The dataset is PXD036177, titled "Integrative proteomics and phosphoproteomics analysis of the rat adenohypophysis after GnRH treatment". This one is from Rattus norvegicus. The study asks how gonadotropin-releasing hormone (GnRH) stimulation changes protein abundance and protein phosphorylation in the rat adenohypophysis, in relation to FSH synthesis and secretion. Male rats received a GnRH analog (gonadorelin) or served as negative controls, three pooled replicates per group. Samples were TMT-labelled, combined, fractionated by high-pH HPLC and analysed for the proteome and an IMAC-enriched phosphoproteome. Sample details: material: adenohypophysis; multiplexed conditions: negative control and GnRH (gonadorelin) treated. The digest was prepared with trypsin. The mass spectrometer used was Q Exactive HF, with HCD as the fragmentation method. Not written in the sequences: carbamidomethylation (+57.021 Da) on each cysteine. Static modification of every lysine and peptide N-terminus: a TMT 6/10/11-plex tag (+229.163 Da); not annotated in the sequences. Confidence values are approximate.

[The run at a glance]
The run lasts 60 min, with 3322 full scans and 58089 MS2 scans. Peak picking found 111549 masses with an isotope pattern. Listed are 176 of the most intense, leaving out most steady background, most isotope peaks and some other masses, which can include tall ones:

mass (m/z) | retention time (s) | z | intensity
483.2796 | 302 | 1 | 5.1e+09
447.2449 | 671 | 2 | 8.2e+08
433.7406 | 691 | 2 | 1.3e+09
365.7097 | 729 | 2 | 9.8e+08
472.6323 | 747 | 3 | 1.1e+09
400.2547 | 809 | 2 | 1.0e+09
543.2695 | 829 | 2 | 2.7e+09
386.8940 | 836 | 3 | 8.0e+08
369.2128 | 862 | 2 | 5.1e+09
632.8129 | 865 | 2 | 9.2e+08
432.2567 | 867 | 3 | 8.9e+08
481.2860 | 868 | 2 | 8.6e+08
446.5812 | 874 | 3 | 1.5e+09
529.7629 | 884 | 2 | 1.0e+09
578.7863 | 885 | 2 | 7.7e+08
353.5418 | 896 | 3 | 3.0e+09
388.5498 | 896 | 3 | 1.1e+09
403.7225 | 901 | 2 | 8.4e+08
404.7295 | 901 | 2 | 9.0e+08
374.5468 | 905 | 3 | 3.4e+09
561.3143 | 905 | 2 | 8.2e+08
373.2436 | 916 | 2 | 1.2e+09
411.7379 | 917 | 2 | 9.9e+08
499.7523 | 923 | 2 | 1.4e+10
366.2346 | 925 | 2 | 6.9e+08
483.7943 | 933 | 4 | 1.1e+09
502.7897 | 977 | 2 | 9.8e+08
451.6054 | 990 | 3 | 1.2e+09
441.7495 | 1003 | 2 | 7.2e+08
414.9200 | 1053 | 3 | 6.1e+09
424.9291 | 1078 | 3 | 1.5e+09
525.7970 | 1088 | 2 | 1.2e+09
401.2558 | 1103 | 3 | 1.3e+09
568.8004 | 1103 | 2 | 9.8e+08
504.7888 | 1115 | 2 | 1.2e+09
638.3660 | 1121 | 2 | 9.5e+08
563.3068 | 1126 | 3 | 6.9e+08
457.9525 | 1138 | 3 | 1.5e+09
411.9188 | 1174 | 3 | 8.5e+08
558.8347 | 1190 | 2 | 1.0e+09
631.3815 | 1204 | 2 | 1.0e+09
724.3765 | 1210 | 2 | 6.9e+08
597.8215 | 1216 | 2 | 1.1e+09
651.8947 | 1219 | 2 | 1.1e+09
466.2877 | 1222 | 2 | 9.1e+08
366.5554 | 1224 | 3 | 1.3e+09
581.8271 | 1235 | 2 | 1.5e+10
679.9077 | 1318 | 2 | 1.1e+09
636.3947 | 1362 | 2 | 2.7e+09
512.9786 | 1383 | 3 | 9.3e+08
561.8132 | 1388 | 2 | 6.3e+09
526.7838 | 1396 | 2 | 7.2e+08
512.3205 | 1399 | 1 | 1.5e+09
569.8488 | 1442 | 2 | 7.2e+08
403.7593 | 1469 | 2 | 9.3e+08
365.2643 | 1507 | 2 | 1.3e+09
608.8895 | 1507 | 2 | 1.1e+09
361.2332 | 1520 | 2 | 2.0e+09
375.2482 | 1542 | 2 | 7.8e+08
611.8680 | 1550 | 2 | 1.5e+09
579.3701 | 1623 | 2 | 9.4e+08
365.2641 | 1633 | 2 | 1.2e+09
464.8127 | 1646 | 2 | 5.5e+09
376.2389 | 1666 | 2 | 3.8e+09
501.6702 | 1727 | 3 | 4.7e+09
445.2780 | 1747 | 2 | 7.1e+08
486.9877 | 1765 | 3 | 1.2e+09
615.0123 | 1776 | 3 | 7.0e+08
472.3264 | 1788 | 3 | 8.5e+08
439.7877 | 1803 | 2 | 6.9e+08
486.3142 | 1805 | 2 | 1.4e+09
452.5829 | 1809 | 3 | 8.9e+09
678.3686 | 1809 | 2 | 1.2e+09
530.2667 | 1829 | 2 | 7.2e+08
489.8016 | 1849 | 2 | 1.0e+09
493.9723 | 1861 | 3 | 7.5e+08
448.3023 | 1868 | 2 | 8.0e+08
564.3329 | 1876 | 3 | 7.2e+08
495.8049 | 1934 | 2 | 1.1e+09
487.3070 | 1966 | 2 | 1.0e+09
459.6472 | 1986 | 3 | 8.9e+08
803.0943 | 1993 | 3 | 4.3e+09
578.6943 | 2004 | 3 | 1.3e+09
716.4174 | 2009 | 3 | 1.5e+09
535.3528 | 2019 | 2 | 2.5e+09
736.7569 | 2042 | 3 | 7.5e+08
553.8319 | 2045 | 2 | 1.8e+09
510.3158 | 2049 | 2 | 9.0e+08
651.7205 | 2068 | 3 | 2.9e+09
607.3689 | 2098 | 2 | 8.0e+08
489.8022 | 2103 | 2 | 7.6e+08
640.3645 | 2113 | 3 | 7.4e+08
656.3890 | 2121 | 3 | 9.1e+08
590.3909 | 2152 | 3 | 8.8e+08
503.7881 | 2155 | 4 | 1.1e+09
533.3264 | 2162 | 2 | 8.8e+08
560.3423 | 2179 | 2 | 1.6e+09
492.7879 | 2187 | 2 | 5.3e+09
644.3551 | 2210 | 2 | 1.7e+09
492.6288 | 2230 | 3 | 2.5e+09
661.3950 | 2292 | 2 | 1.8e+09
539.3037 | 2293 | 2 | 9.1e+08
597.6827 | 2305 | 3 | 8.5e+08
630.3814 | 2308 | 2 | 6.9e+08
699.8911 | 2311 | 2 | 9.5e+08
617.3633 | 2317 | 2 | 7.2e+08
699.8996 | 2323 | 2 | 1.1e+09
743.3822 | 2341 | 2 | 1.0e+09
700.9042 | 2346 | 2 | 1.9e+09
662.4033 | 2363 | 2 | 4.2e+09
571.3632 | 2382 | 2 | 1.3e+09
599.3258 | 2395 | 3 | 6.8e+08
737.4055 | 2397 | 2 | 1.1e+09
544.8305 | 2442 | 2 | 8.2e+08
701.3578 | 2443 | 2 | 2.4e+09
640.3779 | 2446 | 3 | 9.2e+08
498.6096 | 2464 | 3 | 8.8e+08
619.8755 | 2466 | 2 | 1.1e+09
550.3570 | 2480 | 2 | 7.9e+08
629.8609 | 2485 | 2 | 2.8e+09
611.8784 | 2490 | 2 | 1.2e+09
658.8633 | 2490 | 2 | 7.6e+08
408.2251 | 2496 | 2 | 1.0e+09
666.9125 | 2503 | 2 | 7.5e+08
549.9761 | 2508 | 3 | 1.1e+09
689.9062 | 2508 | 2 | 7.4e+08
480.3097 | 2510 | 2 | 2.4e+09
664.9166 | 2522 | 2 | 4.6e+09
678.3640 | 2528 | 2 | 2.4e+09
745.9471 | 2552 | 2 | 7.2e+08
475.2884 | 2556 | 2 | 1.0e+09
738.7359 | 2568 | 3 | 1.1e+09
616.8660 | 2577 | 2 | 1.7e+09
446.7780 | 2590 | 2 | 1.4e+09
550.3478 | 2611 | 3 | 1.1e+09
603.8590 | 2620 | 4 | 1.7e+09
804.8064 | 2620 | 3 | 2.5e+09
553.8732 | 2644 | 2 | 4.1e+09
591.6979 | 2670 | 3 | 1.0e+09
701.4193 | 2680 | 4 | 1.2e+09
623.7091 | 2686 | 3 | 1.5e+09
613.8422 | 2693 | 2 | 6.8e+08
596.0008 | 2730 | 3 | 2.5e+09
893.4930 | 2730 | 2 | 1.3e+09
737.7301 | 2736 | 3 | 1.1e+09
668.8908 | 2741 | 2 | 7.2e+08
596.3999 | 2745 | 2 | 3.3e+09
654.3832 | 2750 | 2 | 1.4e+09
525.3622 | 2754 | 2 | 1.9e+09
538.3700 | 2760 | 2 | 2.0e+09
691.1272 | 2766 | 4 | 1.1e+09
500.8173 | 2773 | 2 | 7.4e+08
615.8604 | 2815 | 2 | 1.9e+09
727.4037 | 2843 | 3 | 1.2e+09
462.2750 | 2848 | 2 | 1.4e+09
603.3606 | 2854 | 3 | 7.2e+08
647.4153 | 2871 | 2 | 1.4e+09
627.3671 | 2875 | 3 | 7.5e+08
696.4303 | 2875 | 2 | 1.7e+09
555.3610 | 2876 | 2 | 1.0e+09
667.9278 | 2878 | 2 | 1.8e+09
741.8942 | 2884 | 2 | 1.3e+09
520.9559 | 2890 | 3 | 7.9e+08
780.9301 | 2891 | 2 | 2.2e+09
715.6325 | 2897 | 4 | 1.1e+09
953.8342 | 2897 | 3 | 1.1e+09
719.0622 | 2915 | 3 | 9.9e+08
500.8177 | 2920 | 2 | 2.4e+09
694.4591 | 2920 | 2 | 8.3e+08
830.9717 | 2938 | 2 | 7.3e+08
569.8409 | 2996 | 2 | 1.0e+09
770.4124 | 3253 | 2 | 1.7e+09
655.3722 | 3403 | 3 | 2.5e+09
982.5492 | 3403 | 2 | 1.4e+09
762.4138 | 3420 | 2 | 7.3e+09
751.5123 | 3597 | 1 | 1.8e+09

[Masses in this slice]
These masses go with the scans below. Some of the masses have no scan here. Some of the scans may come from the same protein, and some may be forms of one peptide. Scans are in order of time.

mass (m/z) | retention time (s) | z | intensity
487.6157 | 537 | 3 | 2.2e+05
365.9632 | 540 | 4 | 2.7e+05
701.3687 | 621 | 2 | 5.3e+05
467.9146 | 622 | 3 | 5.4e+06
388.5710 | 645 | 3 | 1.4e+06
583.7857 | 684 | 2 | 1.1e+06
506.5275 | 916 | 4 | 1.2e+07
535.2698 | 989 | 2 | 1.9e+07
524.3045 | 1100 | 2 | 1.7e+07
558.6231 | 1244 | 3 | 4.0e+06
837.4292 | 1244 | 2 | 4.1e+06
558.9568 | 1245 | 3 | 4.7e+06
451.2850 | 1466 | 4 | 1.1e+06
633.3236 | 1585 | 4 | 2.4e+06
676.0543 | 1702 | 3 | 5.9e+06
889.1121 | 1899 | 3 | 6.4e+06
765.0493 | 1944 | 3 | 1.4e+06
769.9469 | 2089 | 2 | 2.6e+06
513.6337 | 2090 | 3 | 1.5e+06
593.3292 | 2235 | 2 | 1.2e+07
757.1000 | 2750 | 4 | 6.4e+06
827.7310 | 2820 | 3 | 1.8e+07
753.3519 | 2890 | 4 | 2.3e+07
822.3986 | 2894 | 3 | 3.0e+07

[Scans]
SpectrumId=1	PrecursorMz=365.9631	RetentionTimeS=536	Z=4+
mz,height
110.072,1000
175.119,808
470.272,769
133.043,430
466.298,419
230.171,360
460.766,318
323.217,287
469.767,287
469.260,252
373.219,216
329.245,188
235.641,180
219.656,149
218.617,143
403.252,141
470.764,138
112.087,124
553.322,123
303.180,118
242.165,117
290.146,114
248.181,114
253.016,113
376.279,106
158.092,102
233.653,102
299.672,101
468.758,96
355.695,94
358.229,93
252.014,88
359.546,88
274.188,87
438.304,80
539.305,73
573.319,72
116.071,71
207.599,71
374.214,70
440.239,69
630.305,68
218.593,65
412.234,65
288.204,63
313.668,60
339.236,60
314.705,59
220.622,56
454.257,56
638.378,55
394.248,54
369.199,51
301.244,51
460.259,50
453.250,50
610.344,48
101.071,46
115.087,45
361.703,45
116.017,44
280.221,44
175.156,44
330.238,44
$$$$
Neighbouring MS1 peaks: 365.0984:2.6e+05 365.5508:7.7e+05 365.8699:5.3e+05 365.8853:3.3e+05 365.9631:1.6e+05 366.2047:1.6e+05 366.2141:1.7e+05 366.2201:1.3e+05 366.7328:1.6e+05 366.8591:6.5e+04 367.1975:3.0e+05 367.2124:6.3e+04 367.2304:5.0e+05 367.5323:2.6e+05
Peak labels: Imm-Q = 101.071, Imm-H = 110.072, Imm-R-NH3 = 112.087, y1-NH3 = 158.092, y1 = 175.119, y3++ = 220.622, whole tag = 230.171, y2 = 303.180, a1 = 330.238, b4++ = 355.695, b1 = 358.229, prec-NH3++++ = 361.703, b5++ = 412.234, y3 = 440.239, b6-NH3++ = 453.250, b2-H2O = 454.257, y4 = 539.305, b3 = 573.319, y5 = 638.378
Top candidate: QNTHLVVHQR
How sure: high, 99%

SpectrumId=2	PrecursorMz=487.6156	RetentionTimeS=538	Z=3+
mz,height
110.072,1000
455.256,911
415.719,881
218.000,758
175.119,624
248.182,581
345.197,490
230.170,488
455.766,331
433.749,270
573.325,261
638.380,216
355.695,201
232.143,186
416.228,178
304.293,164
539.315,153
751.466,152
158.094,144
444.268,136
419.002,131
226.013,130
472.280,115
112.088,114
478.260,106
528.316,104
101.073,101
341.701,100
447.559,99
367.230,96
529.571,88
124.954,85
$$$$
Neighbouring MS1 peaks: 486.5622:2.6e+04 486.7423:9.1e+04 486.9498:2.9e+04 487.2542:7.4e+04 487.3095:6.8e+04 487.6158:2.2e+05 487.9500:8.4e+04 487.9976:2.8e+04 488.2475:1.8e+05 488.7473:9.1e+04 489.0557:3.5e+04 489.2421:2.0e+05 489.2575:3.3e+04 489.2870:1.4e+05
Same neutral mass as scan 1, at another charge and at about the same time. The peaks in common include that scan's b3, b4++, y1, y4 and y5.
Peak labels: Imm-Q = 101.073, Imm-H = 110.072, Imm-R-NH3 = 112.088, y1-NH3 = 158.094, y1 = 175.119, b4++ = 355.695, b2-NH3 = 455.256, b2 = 472.280, y4 = 539.315, b3 = 573.325, y5 = 638.380, y6 = 751.466
Top candidate: QNTHLVVHQR
How sure: high, 99%

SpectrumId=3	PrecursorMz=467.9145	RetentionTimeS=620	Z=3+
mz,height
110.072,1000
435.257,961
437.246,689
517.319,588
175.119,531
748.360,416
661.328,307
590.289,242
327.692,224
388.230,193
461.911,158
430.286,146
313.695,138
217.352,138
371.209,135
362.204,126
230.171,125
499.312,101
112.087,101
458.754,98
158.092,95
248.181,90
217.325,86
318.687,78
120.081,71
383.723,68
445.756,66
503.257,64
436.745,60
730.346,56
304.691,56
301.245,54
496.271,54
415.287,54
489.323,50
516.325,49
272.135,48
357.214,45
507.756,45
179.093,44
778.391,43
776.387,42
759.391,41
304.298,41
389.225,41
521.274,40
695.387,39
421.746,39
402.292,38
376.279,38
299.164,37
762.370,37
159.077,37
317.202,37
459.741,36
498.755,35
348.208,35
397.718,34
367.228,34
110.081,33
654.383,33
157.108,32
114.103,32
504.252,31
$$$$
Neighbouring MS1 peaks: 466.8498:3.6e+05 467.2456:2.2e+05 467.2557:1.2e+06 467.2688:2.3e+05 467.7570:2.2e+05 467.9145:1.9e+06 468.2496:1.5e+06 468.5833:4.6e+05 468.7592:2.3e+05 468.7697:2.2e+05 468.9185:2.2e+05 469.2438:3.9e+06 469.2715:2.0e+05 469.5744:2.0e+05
Peak labels: Imm-H = 110.072, Imm-R-NH3 = 112.087, y1-H2O = 157.108, y1-NH3 = 158.092, internal SA = 159.077, y1 = 175.119, whole tag = 230.171, y2-NH3 = 272.135, b1 = 317.202, b4-H2O++ = 318.687, b4++ = 327.692, b5-H2O++ = 362.204, b5++ = 371.209, y3 = 388.230, b6-H2O++ = 397.718, a2 = 402.292, b2 = 430.286, prec-H2O+++ = 461.911, a3 = 489.323, b8-H2O++ = 498.755, b3-H2O = 499.312, y4 = 503.257, b8++ = 507.756, b3 = 517.319, y5 = 590.289, b4 = 654.383, y6 = 661.328, y7-H2O = 730.346, y7 = 748.360
Top candidate: SLSHSASDVNR
How sure: high, 99%

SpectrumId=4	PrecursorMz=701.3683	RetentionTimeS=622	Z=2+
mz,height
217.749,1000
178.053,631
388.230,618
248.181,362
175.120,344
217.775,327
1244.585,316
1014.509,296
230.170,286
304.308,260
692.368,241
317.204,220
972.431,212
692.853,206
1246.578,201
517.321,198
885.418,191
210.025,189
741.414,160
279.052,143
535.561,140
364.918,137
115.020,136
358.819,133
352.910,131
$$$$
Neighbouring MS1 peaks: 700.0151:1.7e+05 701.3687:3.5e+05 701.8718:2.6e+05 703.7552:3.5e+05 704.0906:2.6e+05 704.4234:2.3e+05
The same neutral mass as scan 3, at another charge and at about the same time. The peaks in common include that scan's b1, b3, y1 and y3.
Peak labels: y1 = 175.120, whole tag = 230.170, b1 = 317.204, y3 = 388.230, b3 = 517.321, prec-H2O++ = 692.368, prec-NH3++ = 692.853, b5 = 741.414, y8 = 885.418, b8 = 1014.509
Top candidate: SLSHSASDVNR
How sure: high, 99%

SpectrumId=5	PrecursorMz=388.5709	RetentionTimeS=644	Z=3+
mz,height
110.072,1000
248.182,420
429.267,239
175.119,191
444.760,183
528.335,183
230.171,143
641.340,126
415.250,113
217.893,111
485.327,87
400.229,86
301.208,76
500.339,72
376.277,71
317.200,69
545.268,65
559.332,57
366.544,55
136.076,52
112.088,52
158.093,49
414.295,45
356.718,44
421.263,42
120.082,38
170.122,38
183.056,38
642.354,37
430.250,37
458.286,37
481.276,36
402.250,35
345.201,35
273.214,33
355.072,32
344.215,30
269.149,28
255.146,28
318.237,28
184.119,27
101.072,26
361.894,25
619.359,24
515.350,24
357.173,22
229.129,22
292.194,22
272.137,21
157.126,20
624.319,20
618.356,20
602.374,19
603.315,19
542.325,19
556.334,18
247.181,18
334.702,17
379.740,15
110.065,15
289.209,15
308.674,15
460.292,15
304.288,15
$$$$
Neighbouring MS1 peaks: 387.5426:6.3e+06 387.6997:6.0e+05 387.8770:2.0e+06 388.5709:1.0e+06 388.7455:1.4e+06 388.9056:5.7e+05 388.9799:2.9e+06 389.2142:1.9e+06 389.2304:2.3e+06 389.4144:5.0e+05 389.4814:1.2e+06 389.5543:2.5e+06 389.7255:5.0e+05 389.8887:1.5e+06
Peak labels: none
Top candidate: unidentified

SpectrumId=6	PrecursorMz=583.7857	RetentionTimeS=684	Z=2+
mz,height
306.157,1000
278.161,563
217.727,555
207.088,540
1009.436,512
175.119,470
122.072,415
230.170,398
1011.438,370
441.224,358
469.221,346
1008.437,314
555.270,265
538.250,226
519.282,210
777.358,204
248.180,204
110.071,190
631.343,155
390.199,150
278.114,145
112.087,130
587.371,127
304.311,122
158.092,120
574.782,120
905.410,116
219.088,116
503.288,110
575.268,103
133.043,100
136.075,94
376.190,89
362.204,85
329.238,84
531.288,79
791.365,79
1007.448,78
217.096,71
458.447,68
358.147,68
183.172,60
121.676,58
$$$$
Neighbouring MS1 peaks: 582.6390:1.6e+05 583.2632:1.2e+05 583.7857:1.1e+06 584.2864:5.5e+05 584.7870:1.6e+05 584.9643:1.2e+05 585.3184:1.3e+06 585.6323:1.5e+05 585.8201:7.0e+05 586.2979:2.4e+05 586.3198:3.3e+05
Peak labels: Imm-R-NH3 = 112.087, Imm-C(cam) = 133.043, y1-NH3 = 158.092, y1 = 175.119, whole tag = 230.170, a1 = 362.204, y4 = 376.190, b1 = 390.199, b2 = 503.288, prec-H2O++ = 574.782, prec-NH3++ = 575.268, b3 = 631.343, y7 = 777.358, b4 = 791.365, b6 = 905.410
Top candidate: CLQCGGSR
How sure: high, 99%

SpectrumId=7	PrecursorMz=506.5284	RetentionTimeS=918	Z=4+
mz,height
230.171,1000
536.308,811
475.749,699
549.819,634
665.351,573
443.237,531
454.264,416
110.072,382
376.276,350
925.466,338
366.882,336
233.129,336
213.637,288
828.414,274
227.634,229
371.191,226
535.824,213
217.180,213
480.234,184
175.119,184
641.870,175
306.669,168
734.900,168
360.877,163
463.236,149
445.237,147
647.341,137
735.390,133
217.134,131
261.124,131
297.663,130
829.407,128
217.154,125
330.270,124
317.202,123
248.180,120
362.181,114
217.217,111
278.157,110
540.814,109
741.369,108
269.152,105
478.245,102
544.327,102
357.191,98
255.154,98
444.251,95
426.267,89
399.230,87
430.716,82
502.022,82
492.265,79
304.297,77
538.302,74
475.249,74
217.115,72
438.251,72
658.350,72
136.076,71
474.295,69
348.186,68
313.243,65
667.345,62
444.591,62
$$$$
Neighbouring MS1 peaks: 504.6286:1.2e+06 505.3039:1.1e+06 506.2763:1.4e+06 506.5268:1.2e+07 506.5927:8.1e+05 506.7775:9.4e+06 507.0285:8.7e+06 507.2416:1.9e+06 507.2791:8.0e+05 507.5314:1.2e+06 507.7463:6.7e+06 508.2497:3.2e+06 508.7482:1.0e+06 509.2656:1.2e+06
Peak labels: Imm-H = 110.072, Imm-Y = 136.076, b2++ = 227.634, whole tag = 230.171, internal PY-CO = 233.129, internal PY = 261.124, b3-H2O++ = 269.152, b3++ = 278.157, b4-H2O++ = 297.663, b4++ = 306.669, b1 = 317.202, b5-H2O++ = 362.181, b6+++ = 366.882, b5++ = 371.191, y1 = 376.276, b7+++ = 399.230, a2 = 426.267, b2 = 454.264, y5++ = 463.236, prec-H2O++++ = 502.022, y2 = 536.308, b6-H2O++ = 540.814, internal GEK = 544.327, b6++ = 549.819, y6++ = 641.870, y3-H2O = 647.341, y3 = 665.351, y8++ = 734.900, b9-H2O++ = 735.390, b5 = 741.369, y4 = 828.414, y5 = 925.466
Top candidate: SHTGEKPYECK
How sure: high, 99%

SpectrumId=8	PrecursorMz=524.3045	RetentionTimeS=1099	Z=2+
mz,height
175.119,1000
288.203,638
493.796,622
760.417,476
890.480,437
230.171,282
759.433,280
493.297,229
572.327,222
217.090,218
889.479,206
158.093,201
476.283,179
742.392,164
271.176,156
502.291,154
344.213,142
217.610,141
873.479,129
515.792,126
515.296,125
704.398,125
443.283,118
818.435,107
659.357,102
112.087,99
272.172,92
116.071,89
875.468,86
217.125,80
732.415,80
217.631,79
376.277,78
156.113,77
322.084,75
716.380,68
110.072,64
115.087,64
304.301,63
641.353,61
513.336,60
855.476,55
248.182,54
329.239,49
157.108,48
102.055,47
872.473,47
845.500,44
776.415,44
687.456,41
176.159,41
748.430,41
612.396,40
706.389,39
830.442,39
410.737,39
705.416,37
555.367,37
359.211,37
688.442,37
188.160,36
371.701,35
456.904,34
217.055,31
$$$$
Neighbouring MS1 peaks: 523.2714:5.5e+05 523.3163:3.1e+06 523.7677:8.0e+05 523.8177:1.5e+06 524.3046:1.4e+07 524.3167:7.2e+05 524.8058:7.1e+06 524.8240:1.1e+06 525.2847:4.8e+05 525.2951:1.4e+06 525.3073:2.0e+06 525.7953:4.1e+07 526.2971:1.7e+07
Peak labels: Imm-E = 102.055, Imm-R-NH3 = 112.087, y1-H2O = 157.108, y1-NH3 = 158.093, y1 = 175.119, whole tag = 230.171, y2-NH3 = 271.176, y2 = 288.203, b1 = 344.213, b2 = 443.283, y4 = 476.283, prec-H2O++ = 515.296, prec-NH3++ = 515.792, b3 = 572.327, b4-H2O = 641.353, b4 = 659.357, y6 = 704.398, b5-H2O = 742.392, a6 = 845.500, b6-H2O = 855.476, b6 = 873.479
Top candidate: NVESTLR
How sure: high, 98%

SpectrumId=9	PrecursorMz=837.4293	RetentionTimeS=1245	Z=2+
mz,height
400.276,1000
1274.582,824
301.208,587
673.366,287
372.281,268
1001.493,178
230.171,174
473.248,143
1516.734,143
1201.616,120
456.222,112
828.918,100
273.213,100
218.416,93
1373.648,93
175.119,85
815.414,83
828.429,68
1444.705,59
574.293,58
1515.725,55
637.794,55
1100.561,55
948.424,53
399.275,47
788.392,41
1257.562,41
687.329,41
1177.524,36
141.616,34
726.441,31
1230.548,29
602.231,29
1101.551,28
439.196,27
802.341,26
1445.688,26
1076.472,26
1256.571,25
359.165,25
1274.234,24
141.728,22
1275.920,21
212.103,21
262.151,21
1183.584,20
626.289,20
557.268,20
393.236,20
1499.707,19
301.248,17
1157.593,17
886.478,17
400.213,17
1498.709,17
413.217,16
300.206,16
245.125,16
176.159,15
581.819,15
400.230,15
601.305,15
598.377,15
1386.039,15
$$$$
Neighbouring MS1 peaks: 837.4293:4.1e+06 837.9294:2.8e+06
Peak labels: y1 = 175.119, internal PN = 212.103, whole tag = 230.171, y2-NH3 = 245.125, y2 = 262.151, a1 = 273.213, b1 = 301.208, y3-NH3 = 359.165, a2 = 372.281, b2 = 400.276, y4-NH3 = 456.222, y4 = 473.248, y5-NH3 = 557.268, y5 = 574.293, b4 = 598.377, y11++ = 637.794, y6 = 673.366, y12++ = 687.329, b5 = 726.441, y7 = 788.392, prec-H2O++ = 828.429, prec-NH3++ = 828.918, y8 = 948.424, b7 = 1001.493, y9 = 1076.472, b8 = 1100.561, y10 = 1177.524, b9 = 1201.616, y11-H2O = 1256.571, y11-NH3 = 1257.562, y11 = 1274.582, y12 = 1373.648
Top candidate: AVPTQCDVTPNSR
How sure: high, 99%

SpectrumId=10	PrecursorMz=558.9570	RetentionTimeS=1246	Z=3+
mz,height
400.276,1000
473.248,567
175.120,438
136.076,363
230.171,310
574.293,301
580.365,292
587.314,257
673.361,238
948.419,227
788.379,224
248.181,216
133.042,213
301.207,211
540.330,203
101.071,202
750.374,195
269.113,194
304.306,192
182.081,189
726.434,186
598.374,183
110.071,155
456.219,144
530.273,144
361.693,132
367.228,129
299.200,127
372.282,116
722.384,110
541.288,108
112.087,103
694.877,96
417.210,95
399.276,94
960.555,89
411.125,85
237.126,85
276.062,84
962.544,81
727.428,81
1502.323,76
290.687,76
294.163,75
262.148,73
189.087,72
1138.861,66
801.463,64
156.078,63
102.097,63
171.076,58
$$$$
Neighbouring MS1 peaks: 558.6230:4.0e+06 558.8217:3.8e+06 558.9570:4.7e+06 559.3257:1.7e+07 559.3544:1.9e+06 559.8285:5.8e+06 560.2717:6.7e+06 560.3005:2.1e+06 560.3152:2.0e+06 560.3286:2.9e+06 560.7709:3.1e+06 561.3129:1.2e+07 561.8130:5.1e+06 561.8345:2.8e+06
Peak labels: Imm-Q = 101.071, Imm-R-NH3 = 112.087, Imm-C(cam) = 133.042, y1 = 175.120, whole tag = 230.171, y4++ = 237.126, y2 = 262.148, internal CD = 276.062, b1 = 301.207, a2 = 372.282, b2 = 400.276, y4-NH3 = 456.219, y4 = 473.248, y5 = 574.293, b4-H2O = 580.365, b4 = 598.374, y6 = 673.361, b5 = 726.434, y7 = 788.379, y8 = 948.419
Top candidate: AVPTQCDVTPNSR via the M+1 peak
How sure: high, 99%

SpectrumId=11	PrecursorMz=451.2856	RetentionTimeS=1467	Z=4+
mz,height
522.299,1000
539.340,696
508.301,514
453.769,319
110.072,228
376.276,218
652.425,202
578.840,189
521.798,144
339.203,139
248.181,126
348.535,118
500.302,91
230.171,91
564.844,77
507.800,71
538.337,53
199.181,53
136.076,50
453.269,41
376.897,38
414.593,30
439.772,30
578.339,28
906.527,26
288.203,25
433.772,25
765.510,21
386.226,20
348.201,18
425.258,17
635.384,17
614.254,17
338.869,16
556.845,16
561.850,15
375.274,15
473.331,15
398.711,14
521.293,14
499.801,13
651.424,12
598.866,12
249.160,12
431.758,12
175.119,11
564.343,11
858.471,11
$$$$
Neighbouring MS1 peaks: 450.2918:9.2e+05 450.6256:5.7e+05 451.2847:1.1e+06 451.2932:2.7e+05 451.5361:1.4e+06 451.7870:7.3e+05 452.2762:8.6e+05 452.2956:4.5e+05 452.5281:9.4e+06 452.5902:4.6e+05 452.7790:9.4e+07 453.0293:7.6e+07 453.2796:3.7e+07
Peak labels: Imm-H = 110.072, Imm-Y = 136.076, whole tag = 230.171, y1 = 376.276, y2 = 539.340, y5++ = 561.850
Top candidate: IHTVEKPYK
How sure: fairly high, 90%

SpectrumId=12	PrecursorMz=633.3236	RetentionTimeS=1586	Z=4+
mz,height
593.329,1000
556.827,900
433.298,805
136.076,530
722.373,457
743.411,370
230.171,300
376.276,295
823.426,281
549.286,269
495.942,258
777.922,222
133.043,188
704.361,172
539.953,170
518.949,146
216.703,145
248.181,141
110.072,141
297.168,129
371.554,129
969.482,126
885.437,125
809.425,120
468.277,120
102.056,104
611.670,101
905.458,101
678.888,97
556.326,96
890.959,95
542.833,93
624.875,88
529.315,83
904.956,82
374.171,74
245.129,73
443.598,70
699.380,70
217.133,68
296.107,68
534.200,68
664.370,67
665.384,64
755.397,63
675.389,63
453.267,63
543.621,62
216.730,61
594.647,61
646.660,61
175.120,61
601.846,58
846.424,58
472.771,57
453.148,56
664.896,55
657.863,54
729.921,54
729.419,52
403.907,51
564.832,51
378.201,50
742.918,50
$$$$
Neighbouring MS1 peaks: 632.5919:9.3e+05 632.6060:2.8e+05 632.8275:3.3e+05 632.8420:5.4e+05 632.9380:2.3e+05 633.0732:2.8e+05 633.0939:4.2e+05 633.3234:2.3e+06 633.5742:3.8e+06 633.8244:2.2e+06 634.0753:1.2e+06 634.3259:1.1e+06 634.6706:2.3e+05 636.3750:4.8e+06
Peak labels: Imm-E = 102.056, Imm-H = 110.072, Imm-C(cam) = 133.043, Imm-Y = 136.076, internal PF-CO = 217.133, whole tag = 230.171, internal PF = 245.129, y3++ = 297.168, b6+++ = 371.554, internal PFE = 374.171, y1 = 376.276, b5++ = 378.201, b7+++ = 403.907, y2 = 433.298, internal ECY = 453.148, b2 = 468.277, b9+++ = 495.942, internal PFEC = 534.200, b10+++ = 549.286, b6++ = 556.827, y3 = 593.329, b12+++ = 646.660, b8++ = 678.888, y4-H2O = 704.361, y4 = 722.373, b9++ = 743.411, b5 = 755.397, b10++ = 823.426, y5 = 885.437, b11++ = 904.956, b11++ isotope = 905.458, b12++ = 969.482
Top candidate: THTGEKPFECYECGK
How sure: high, 99%

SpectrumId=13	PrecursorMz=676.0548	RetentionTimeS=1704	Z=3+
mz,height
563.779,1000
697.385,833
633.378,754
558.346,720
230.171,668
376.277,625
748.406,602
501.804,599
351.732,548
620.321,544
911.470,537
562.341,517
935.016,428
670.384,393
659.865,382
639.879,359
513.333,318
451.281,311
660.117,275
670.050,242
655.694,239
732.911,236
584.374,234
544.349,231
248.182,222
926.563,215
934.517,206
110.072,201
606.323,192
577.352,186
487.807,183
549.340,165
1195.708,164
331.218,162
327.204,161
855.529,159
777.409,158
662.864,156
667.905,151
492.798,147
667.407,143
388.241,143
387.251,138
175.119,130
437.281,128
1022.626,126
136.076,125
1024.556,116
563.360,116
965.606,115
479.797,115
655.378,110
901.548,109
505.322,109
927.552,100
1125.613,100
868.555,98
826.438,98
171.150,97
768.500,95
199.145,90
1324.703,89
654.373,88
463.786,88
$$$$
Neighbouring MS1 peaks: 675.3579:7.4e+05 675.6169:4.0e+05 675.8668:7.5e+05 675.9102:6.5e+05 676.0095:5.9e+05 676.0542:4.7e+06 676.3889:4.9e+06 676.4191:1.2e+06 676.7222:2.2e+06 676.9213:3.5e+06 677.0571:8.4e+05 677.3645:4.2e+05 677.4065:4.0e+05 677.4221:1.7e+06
Peak labels: Imm-Y = 136.076, whole tag = 230.171, b2++ = 351.732, y1 = 376.277, b3++ = 387.251, b4++ = 451.281, b5-H2O++ = 492.798, b5++ = 501.804, y2 = 505.322, b6-H2O++ = 549.340, b6++ = 558.346, y3 = 562.341, y4 = 633.378, b7++ = 639.879, prec-H2O+++ = 670.050, prec-NH3+++ = 670.384, b8++ = 697.385, b9++ = 732.911, y5 = 748.406, b4 = 901.548, y6 = 911.470, y7 = 1024.556, y10 = 1324.703
Top candidate: KDAQTLYDAGEK
How sure: high, 99%

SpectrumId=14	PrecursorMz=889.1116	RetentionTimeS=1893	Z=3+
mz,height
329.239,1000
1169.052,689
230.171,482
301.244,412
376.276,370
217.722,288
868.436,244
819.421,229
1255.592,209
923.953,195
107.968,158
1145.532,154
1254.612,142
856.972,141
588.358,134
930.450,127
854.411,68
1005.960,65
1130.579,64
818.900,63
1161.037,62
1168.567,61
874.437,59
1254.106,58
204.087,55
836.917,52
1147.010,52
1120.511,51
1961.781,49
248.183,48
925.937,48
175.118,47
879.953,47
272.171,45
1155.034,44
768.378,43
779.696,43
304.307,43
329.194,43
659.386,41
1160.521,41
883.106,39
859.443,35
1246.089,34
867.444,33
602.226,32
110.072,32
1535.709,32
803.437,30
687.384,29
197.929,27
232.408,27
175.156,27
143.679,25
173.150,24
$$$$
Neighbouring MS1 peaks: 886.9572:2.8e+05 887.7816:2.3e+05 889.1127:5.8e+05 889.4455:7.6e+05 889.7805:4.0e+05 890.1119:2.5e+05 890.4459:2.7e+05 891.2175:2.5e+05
Peak labels: whole tag = 230.171, a1 = 301.244, b1 = 329.239, y1 = 376.276, y3 = 588.358, internal PTQCD = 602.226, y4 = 659.386, y11++ = 768.378, y18+++ = 779.696, y12++ = 818.900, y5 = 819.421, y13-H2O++ = 859.443, y13++ = 868.436, prec-H2O+++ = 883.106, b14++ = 923.953, y14++ = 925.937, b6 = 930.450, y15++ = 1005.960, y17++ = 1120.511, b8 = 1130.579, b18++ = 1145.532, y18-NH3++ = 1160.521, y18++ = 1169.052
Top candidate: VPTQCDVTPNSRFDCAPDK
How sure: high, 99%

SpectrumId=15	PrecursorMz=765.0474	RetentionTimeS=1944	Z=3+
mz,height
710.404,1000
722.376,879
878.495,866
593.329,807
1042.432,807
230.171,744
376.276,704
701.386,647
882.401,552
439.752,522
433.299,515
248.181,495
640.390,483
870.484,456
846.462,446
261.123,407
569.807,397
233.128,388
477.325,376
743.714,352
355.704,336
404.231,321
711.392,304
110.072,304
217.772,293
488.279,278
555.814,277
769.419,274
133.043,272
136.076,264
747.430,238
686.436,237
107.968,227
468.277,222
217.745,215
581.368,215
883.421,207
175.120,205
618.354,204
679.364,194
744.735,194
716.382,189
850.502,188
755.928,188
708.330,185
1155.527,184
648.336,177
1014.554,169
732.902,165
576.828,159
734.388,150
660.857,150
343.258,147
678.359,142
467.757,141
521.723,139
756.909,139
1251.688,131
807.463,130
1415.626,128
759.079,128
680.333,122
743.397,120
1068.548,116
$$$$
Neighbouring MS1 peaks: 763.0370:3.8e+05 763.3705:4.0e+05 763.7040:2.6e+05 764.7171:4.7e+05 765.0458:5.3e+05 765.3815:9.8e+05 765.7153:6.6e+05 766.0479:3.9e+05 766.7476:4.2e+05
Peak labels: Imm-H = 110.072, Imm-C(cam) = 133.043, Imm-Y = 136.076, whole tag = 230.171, internal PY-CO = 233.128, internal PY = 261.123, b4++ = 355.704, y1 = 376.276, b5++ = 404.231, y2 = 433.299, b6++ = 439.752, b2 = 468.277, b7++ = 488.279, y6++ = 521.723, b8++ = 569.807, b3 = 581.368, y3 = 593.329, y9++ = 708.330, b4 = 710.404, y4 = 722.376, b5 = 807.463, a6 = 850.502, b6 = 878.495, y5 = 882.401, y6 = 1042.432, y7 = 1155.527, b9 = 1251.688, y9 = 1415.626
Top candidate: THLEPAPYICCECGK
How sure: high, 99%

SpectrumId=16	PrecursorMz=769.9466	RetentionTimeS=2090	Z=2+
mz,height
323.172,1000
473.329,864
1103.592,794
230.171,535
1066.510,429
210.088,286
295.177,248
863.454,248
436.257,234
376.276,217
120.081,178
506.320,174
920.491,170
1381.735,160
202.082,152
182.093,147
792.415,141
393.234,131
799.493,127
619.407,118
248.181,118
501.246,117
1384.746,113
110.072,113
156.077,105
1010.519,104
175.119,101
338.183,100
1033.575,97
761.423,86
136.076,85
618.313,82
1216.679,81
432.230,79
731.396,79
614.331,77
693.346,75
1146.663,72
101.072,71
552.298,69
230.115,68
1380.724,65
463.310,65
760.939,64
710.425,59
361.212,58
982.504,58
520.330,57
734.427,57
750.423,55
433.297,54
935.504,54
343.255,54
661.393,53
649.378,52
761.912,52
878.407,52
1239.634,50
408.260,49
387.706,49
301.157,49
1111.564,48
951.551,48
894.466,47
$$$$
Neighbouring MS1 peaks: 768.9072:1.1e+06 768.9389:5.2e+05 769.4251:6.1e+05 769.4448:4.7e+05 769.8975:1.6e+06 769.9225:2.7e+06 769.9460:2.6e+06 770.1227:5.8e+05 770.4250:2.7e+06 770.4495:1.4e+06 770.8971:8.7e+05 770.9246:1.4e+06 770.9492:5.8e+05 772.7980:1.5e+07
Peak labels: Imm-Q = 101.072, Imm-Y = 136.076, whole tag = 230.171, y1 = 376.276, b1 = 393.234, b2 = 506.320, b3 = 619.407, y4 = 734.427, prec-H2O++ = 760.939, y6 = 920.491, y7 = 1033.575, y8 = 1146.663
Top candidate: YLIGEQTEK
How sure: high, 99%
Likely also present: MQELYGDPK [z=2] - y2 = 473.329, b3 = 618.313, b4 = 731.396, b5 = 894.466, b7 = 1066.510

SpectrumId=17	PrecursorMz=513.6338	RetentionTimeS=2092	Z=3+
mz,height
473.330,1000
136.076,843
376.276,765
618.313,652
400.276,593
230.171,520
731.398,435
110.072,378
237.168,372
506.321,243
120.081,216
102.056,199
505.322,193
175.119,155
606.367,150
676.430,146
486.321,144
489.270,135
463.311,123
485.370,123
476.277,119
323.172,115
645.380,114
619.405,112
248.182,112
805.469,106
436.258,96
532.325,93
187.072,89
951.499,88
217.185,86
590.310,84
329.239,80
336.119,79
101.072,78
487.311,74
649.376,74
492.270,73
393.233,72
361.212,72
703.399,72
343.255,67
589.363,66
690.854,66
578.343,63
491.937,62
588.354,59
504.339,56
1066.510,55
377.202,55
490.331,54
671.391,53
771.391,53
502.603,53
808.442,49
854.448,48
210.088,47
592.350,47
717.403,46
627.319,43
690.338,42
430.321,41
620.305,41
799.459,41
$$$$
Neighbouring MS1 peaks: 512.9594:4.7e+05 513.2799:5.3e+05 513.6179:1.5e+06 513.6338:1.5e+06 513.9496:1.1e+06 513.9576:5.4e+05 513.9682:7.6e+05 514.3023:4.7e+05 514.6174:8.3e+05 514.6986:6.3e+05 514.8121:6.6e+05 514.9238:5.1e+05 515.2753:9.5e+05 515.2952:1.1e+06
Same neutral mass as scan 16, at another charge and at about the same time. The peaks in common include that scan's b1, b2, b3 and y1.
Peak labels: Imm-Q = 101.072, Imm-E = 102.056, Imm-Y = 136.076, whole tag = 230.171, y1 = 376.276, b1 = 393.233, y2-H2O = 487.311, y2 = 505.322, b2 = 506.321, y3-H2O = 588.354, y3 = 606.367, b3 = 619.405, b4 = 676.430, y4-NH3 = 717.403, b5 = 805.469
Top candidate: YLIGEQTEK
How sure: high, 99%
Likely also present: MQELYGDPK [z=3] - y2 = 473.330, b2 = 489.270, b3 = 618.313, y4 = 645.380, b4 = 731.398, y5 = 808.442, b7 = 1066.510

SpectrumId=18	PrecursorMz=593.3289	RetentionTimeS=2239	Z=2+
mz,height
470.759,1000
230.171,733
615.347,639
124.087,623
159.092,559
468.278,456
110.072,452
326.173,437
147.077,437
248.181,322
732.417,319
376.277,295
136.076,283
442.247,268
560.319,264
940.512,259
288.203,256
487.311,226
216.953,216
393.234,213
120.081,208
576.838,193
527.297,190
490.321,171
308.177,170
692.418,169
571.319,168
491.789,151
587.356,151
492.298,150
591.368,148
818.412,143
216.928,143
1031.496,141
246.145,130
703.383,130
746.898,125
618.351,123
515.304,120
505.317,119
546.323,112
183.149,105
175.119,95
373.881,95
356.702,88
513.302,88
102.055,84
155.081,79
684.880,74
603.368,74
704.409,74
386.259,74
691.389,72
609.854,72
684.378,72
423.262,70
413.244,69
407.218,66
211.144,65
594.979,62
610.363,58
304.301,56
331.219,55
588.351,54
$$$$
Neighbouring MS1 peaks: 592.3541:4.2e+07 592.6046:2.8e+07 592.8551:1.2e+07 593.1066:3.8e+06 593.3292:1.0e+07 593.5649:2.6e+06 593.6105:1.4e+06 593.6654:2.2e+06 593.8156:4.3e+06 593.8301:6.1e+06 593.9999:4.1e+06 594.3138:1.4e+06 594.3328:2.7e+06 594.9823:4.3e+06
Peak labels: Imm-H = 110.072, Imm-F = 120.081, y1 = 147.077, whole tag = 230.171, y2 = 246.145, internal PLD = 326.173, b1 = 331.219, b4++ = 356.702, b5++ = 413.244, b2 = 468.278, b6++ = 470.759, a3 = 587.356, b3 = 615.347, b6 = 940.512
Top candidate: THFPLDVQ
How sure: high, 99%

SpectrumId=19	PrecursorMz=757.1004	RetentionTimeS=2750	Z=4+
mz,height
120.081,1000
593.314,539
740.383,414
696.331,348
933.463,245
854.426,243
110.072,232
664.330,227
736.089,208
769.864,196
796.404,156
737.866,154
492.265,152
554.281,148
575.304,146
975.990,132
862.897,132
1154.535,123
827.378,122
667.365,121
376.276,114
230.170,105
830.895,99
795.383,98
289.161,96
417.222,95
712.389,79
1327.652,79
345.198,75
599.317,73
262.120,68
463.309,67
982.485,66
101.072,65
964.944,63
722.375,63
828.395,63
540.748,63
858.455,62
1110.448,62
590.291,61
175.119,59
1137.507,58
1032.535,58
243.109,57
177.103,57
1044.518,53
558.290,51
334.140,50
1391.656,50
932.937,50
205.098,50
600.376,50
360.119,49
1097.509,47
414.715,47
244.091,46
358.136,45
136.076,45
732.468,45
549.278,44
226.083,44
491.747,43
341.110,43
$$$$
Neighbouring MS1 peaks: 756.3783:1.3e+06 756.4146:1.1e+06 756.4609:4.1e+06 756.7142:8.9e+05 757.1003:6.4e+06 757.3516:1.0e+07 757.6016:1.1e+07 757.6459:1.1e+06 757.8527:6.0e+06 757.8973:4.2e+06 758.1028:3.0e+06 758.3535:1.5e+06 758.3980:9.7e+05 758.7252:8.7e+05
Peak labels: Imm-Q = 101.072, Imm-H = 110.072, Imm-F = 120.081, y1 = 175.119, internal GF-CO = 177.103, internal GF = 205.098, whole tag = 230.170, internal NQ = 243.109, internal QD = 244.091, internal FN = 262.120, y3 = 289.161, internal FAD = 334.140, b1 = 345.198, internal NQD = 358.136, y4 = 417.222, b2 = 492.265, y5 = 554.281, y10-CH4SO++ = 558.290, b3-H2O = 575.304, y10++ = 590.291, b3 = 593.314, y12-CH4SO++ = 664.330, y6 = 667.365, y12++ = 696.331, a4 = 712.389, b4-H2O = 722.375, y13-CH4SO++ = 737.866, b4 = 740.383, y13++ = 769.864, y14-CH4SO++ = 795.383, y7 = 796.404, y14++ = 827.378, y15-CH4SO++ = 830.895, b5 = 854.426, y15++ = 862.897, y17-CH4SO++ = 932.937, y8 = 933.463, y17++ = 964.944, b6 = 982.485, y9 = 1032.535, b7 = 1097.509, b8-NH3 = 1137.507, b8 = 1154.535, y12-CH4SO = 1327.652, y12 = 1391.656
Top candidate: DFTFNQDGFADFPDM(ox)VHELHQGGR
How sure: high, 99%

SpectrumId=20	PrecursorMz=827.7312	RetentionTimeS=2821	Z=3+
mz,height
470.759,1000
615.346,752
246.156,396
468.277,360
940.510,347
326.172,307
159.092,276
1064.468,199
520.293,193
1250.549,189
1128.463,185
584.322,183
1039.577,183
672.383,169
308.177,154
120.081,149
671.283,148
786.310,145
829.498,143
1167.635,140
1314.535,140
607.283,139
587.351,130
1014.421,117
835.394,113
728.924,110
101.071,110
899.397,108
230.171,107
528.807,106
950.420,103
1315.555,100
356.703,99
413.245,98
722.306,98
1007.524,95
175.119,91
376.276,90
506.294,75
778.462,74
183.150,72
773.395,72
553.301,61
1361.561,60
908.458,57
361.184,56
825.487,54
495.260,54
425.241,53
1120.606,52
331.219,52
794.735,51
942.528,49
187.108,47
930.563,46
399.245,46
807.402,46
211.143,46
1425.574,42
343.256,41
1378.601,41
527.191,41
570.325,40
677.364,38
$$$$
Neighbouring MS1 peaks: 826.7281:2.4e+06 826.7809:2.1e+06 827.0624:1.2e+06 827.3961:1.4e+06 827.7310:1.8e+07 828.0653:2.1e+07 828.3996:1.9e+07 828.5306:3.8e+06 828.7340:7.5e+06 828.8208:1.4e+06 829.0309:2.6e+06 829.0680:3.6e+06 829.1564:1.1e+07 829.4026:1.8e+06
Against scan 18, this peptide measures about 1295.53 Da heavier. The peaks in common include that scan's b1, b2, b3, b4++, b5++, b6 and b6++.
Peak labels: Imm-Q = 101.071, Imm-F = 120.081, Imm-W = 159.092, y1 = 175.119, internal PL-CO = 183.150, internal PL = 211.143, whole tag = 230.171, y2 = 246.156, b3++ = 308.177, internal PLD = 326.172, b1 = 331.219, b4++ = 356.703, y3 = 361.184, b5++ = 413.245, internal PLDV = 425.241, b2 = 468.277, b6++ = 470.759, b7++ = 520.293, internal PLDVQ = 553.301, b8++ = 584.322, a3 = 587.351, y5-CH4SO = 607.283, b3 = 615.346, y5 = 671.283, b9++ = 677.364, y6 = 786.310, b5 = 825.487, y7-CH4SO = 835.394, y7 = 899.397, b6 = 940.510, y8-CH4SO = 950.420, y8 = 1014.421, b7 = 1039.577, y9-CH4SO = 1064.468, y9 = 1128.463, b8 = 1167.635, y10-CH4SO = 1250.549, y10 = 1314.535, y11-CH4SO = 1378.601, y11-NH3 = 1425.574
Top candidate: THFPLDVQWNDLDYM(ox)DAR
How sure: high, 99%

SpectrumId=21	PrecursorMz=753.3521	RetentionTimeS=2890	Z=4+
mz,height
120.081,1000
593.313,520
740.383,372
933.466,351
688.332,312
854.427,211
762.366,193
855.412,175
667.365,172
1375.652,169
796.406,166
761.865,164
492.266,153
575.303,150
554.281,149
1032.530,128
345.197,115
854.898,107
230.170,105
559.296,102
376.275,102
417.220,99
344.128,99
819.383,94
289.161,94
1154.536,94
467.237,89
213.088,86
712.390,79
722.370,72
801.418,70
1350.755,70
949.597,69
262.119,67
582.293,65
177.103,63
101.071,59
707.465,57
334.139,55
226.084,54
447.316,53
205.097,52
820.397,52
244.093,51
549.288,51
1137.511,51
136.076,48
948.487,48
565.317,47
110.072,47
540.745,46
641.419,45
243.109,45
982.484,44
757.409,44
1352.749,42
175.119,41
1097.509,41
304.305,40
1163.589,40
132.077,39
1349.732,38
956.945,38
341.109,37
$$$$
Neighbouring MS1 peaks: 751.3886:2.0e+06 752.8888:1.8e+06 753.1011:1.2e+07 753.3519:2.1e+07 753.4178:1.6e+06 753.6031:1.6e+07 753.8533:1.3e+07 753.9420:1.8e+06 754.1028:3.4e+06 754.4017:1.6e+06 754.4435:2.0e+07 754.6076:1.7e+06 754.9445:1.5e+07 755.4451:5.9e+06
Peak labels: Imm-Q = 101.071, Imm-H = 110.072, Imm-F = 120.081, y1 = 175.119, internal GF-CO = 177.103, internal GF = 205.097, internal PD = 213.088, whole tag = 230.170, internal NQ = 243.109, internal QD = 244.093, internal FN = 262.119, y3 = 289.161, internal FAD = 334.139, internal PDM = 344.128, b1 = 345.197, y4 = 417.220, y8++ = 467.237, b2 = 492.266, y5 = 554.281, a3 = 565.317, b3-H2O = 575.303, y10++ = 582.293, b3 = 593.313, y6 = 667.365, y12++ = 688.332, a4 = 712.390, b4-H2O = 722.370, b4 = 740.383, y13++ = 761.865, y13++ isotope = 762.366, y7 = 796.406, y14++ = 819.383, b5 = 854.427, y15++ = 854.898, y8 = 933.466, y17++ = 956.945, b6 = 982.484, y9 = 1032.530, b7 = 1097.509, b8-NH3 = 1137.511, b8 = 1154.536, y12 = 1375.652
Top candidate: DFTFNQDGFADFPDMVHELHQGGR via the M+1 peak
How sure: high, 99%

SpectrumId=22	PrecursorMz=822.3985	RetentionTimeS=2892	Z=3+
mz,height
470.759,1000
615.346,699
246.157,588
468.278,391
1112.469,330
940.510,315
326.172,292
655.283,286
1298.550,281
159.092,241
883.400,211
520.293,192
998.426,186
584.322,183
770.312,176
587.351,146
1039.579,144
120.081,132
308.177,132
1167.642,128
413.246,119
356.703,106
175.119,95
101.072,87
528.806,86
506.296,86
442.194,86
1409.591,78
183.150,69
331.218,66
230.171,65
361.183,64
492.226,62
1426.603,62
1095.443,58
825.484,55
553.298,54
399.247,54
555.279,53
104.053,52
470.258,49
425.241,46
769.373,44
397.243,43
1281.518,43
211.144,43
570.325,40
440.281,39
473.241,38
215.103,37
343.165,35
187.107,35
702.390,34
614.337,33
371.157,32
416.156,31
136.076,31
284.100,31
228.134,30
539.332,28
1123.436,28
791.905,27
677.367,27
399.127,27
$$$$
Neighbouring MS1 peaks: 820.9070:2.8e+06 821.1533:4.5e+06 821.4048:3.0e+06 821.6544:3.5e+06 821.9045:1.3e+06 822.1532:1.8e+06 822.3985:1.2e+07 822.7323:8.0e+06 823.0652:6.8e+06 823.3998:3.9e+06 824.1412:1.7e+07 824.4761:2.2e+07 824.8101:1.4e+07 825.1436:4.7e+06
Compared with scan 20, the neutral mass is about 16.00 Da lighter. The peaks in common include scan 20's b7, b7++, b8, b8++, b9++, y1, y2 and y3. Shifted by that mass: scan 20's y5 to 655.283, y6 to 770.312, y7 to 883.400, y8 to 998.426, y9 to 1112.469.
Peak labels: Imm-Q = 101.072, Imm-M = 104.053, Imm-F = 120.081, Imm-Y = 136.076, Imm-W = 159.092, y1 = 175.119, internal PL-CO = 183.150, internal DV-CO = 187.107, internal PL = 211.144, internal DV = 215.103, internal VQ = 228.134, whole tag = 230.171, y2 = 246.157, b3++ = 308.177, internal PLD = 326.172, b1 = 331.218, internal DVQ = 343.165, b4++ = 356.703, y3 = 361.183, b5++ = 413.246, internal WND = 416.156, internal PLDV = 425.241, a2 = 440.281, b2 = 468.278, b6++ = 470.759, internal FPLD = 473.241, y4 = 492.226, b7++ = 520.293, internal PLDVQ = 553.298, b8++ = 584.322, a3 = 587.351, b3 = 615.346, y5 = 655.283, b9++ = 677.367, y6 = 770.312, b11++ = 791.905, b5 = 825.484, y7 = 883.400, b6 = 940.510, y8 = 998.426, b7 = 1039.579, y9-NH3 = 1095.443, y9 = 1112.469, b8 = 1167.642, y10-NH3 = 1281.518, y10 = 1298.550, y11-NH3 = 1409.591, y11 = 1426.603
Top candidate: THFPLDVQWNDLDYMDAR
How sure: high, 99%

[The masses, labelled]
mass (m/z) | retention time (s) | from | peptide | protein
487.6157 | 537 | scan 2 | QNTHLVVHQR | a variant or close relative of Zfp37
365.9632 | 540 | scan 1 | QNTHLVVHQR | a variant or close relative of Zfp37
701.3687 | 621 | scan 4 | SLSHSASDVNR | Zfp37
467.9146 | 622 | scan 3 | SLSHSASDVNR | Zfp37
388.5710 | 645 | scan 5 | unknown | -
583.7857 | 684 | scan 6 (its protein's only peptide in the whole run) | CLQCGGSR | Dtwd1 (rests on one peptide)
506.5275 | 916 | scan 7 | SHTGEKPYECK | Zfp37
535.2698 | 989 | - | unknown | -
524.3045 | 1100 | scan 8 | NVESTLR | Rock2
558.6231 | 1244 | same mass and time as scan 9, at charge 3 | AVPTQCDVTPNSR | Gaa
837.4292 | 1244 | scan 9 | AVPTQCDVTPNSR | Gaa
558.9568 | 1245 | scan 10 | AVPTQCDVTPNSR via the M+1 peak | Gaa
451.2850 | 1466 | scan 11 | IHTVEKPYK | a variant or close relative of Zfp37
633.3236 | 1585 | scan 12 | THTGEKPFECYECGK | Zfp37
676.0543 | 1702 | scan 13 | KDAQTLYDAGEK | Anxa3
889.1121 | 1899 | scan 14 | VPTQCDVTPNSRFDCAPDK | Gaa
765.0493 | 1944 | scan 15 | THLEPAPYICCECGK | a variant or close relative of Zfp37
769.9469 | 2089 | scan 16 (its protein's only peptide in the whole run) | YLIGEQTEK | Pde1a (rests on one peptide)
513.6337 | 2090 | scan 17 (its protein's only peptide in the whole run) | YLIGEQTEK | Pde1a (rests on one peptide)
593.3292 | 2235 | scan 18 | THFPLDVQ | Gaa
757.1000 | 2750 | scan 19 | DFTFNQDGFADFPDM(ox)VHELHQGGR | Gaa
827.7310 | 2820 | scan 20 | THFPLDVQWNDLDYM(ox)DAR | Gaa
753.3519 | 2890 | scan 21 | DFTFNQDGFADFPDMVHELHQGGR via the M+1 peak | Gaa
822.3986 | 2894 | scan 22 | THFPLDVQWNDLDYMDAR | Gaa

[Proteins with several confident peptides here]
- Scans 1, 2, 3, 4, 7, 11, 12 and 15: 6 peptides of Zinc finger protein 37 (Zfp37, A0A8I6AAE9) or of its close relatives.
- Scans 9, 10, 14, 18, 19, 20, 21 and 22: 5 peptides of Lysosomal alpha-glucosidase (Gaa, Q6P7A9). These scans cover residues 77-96, 394-411 and 413-436 of its 953 residues.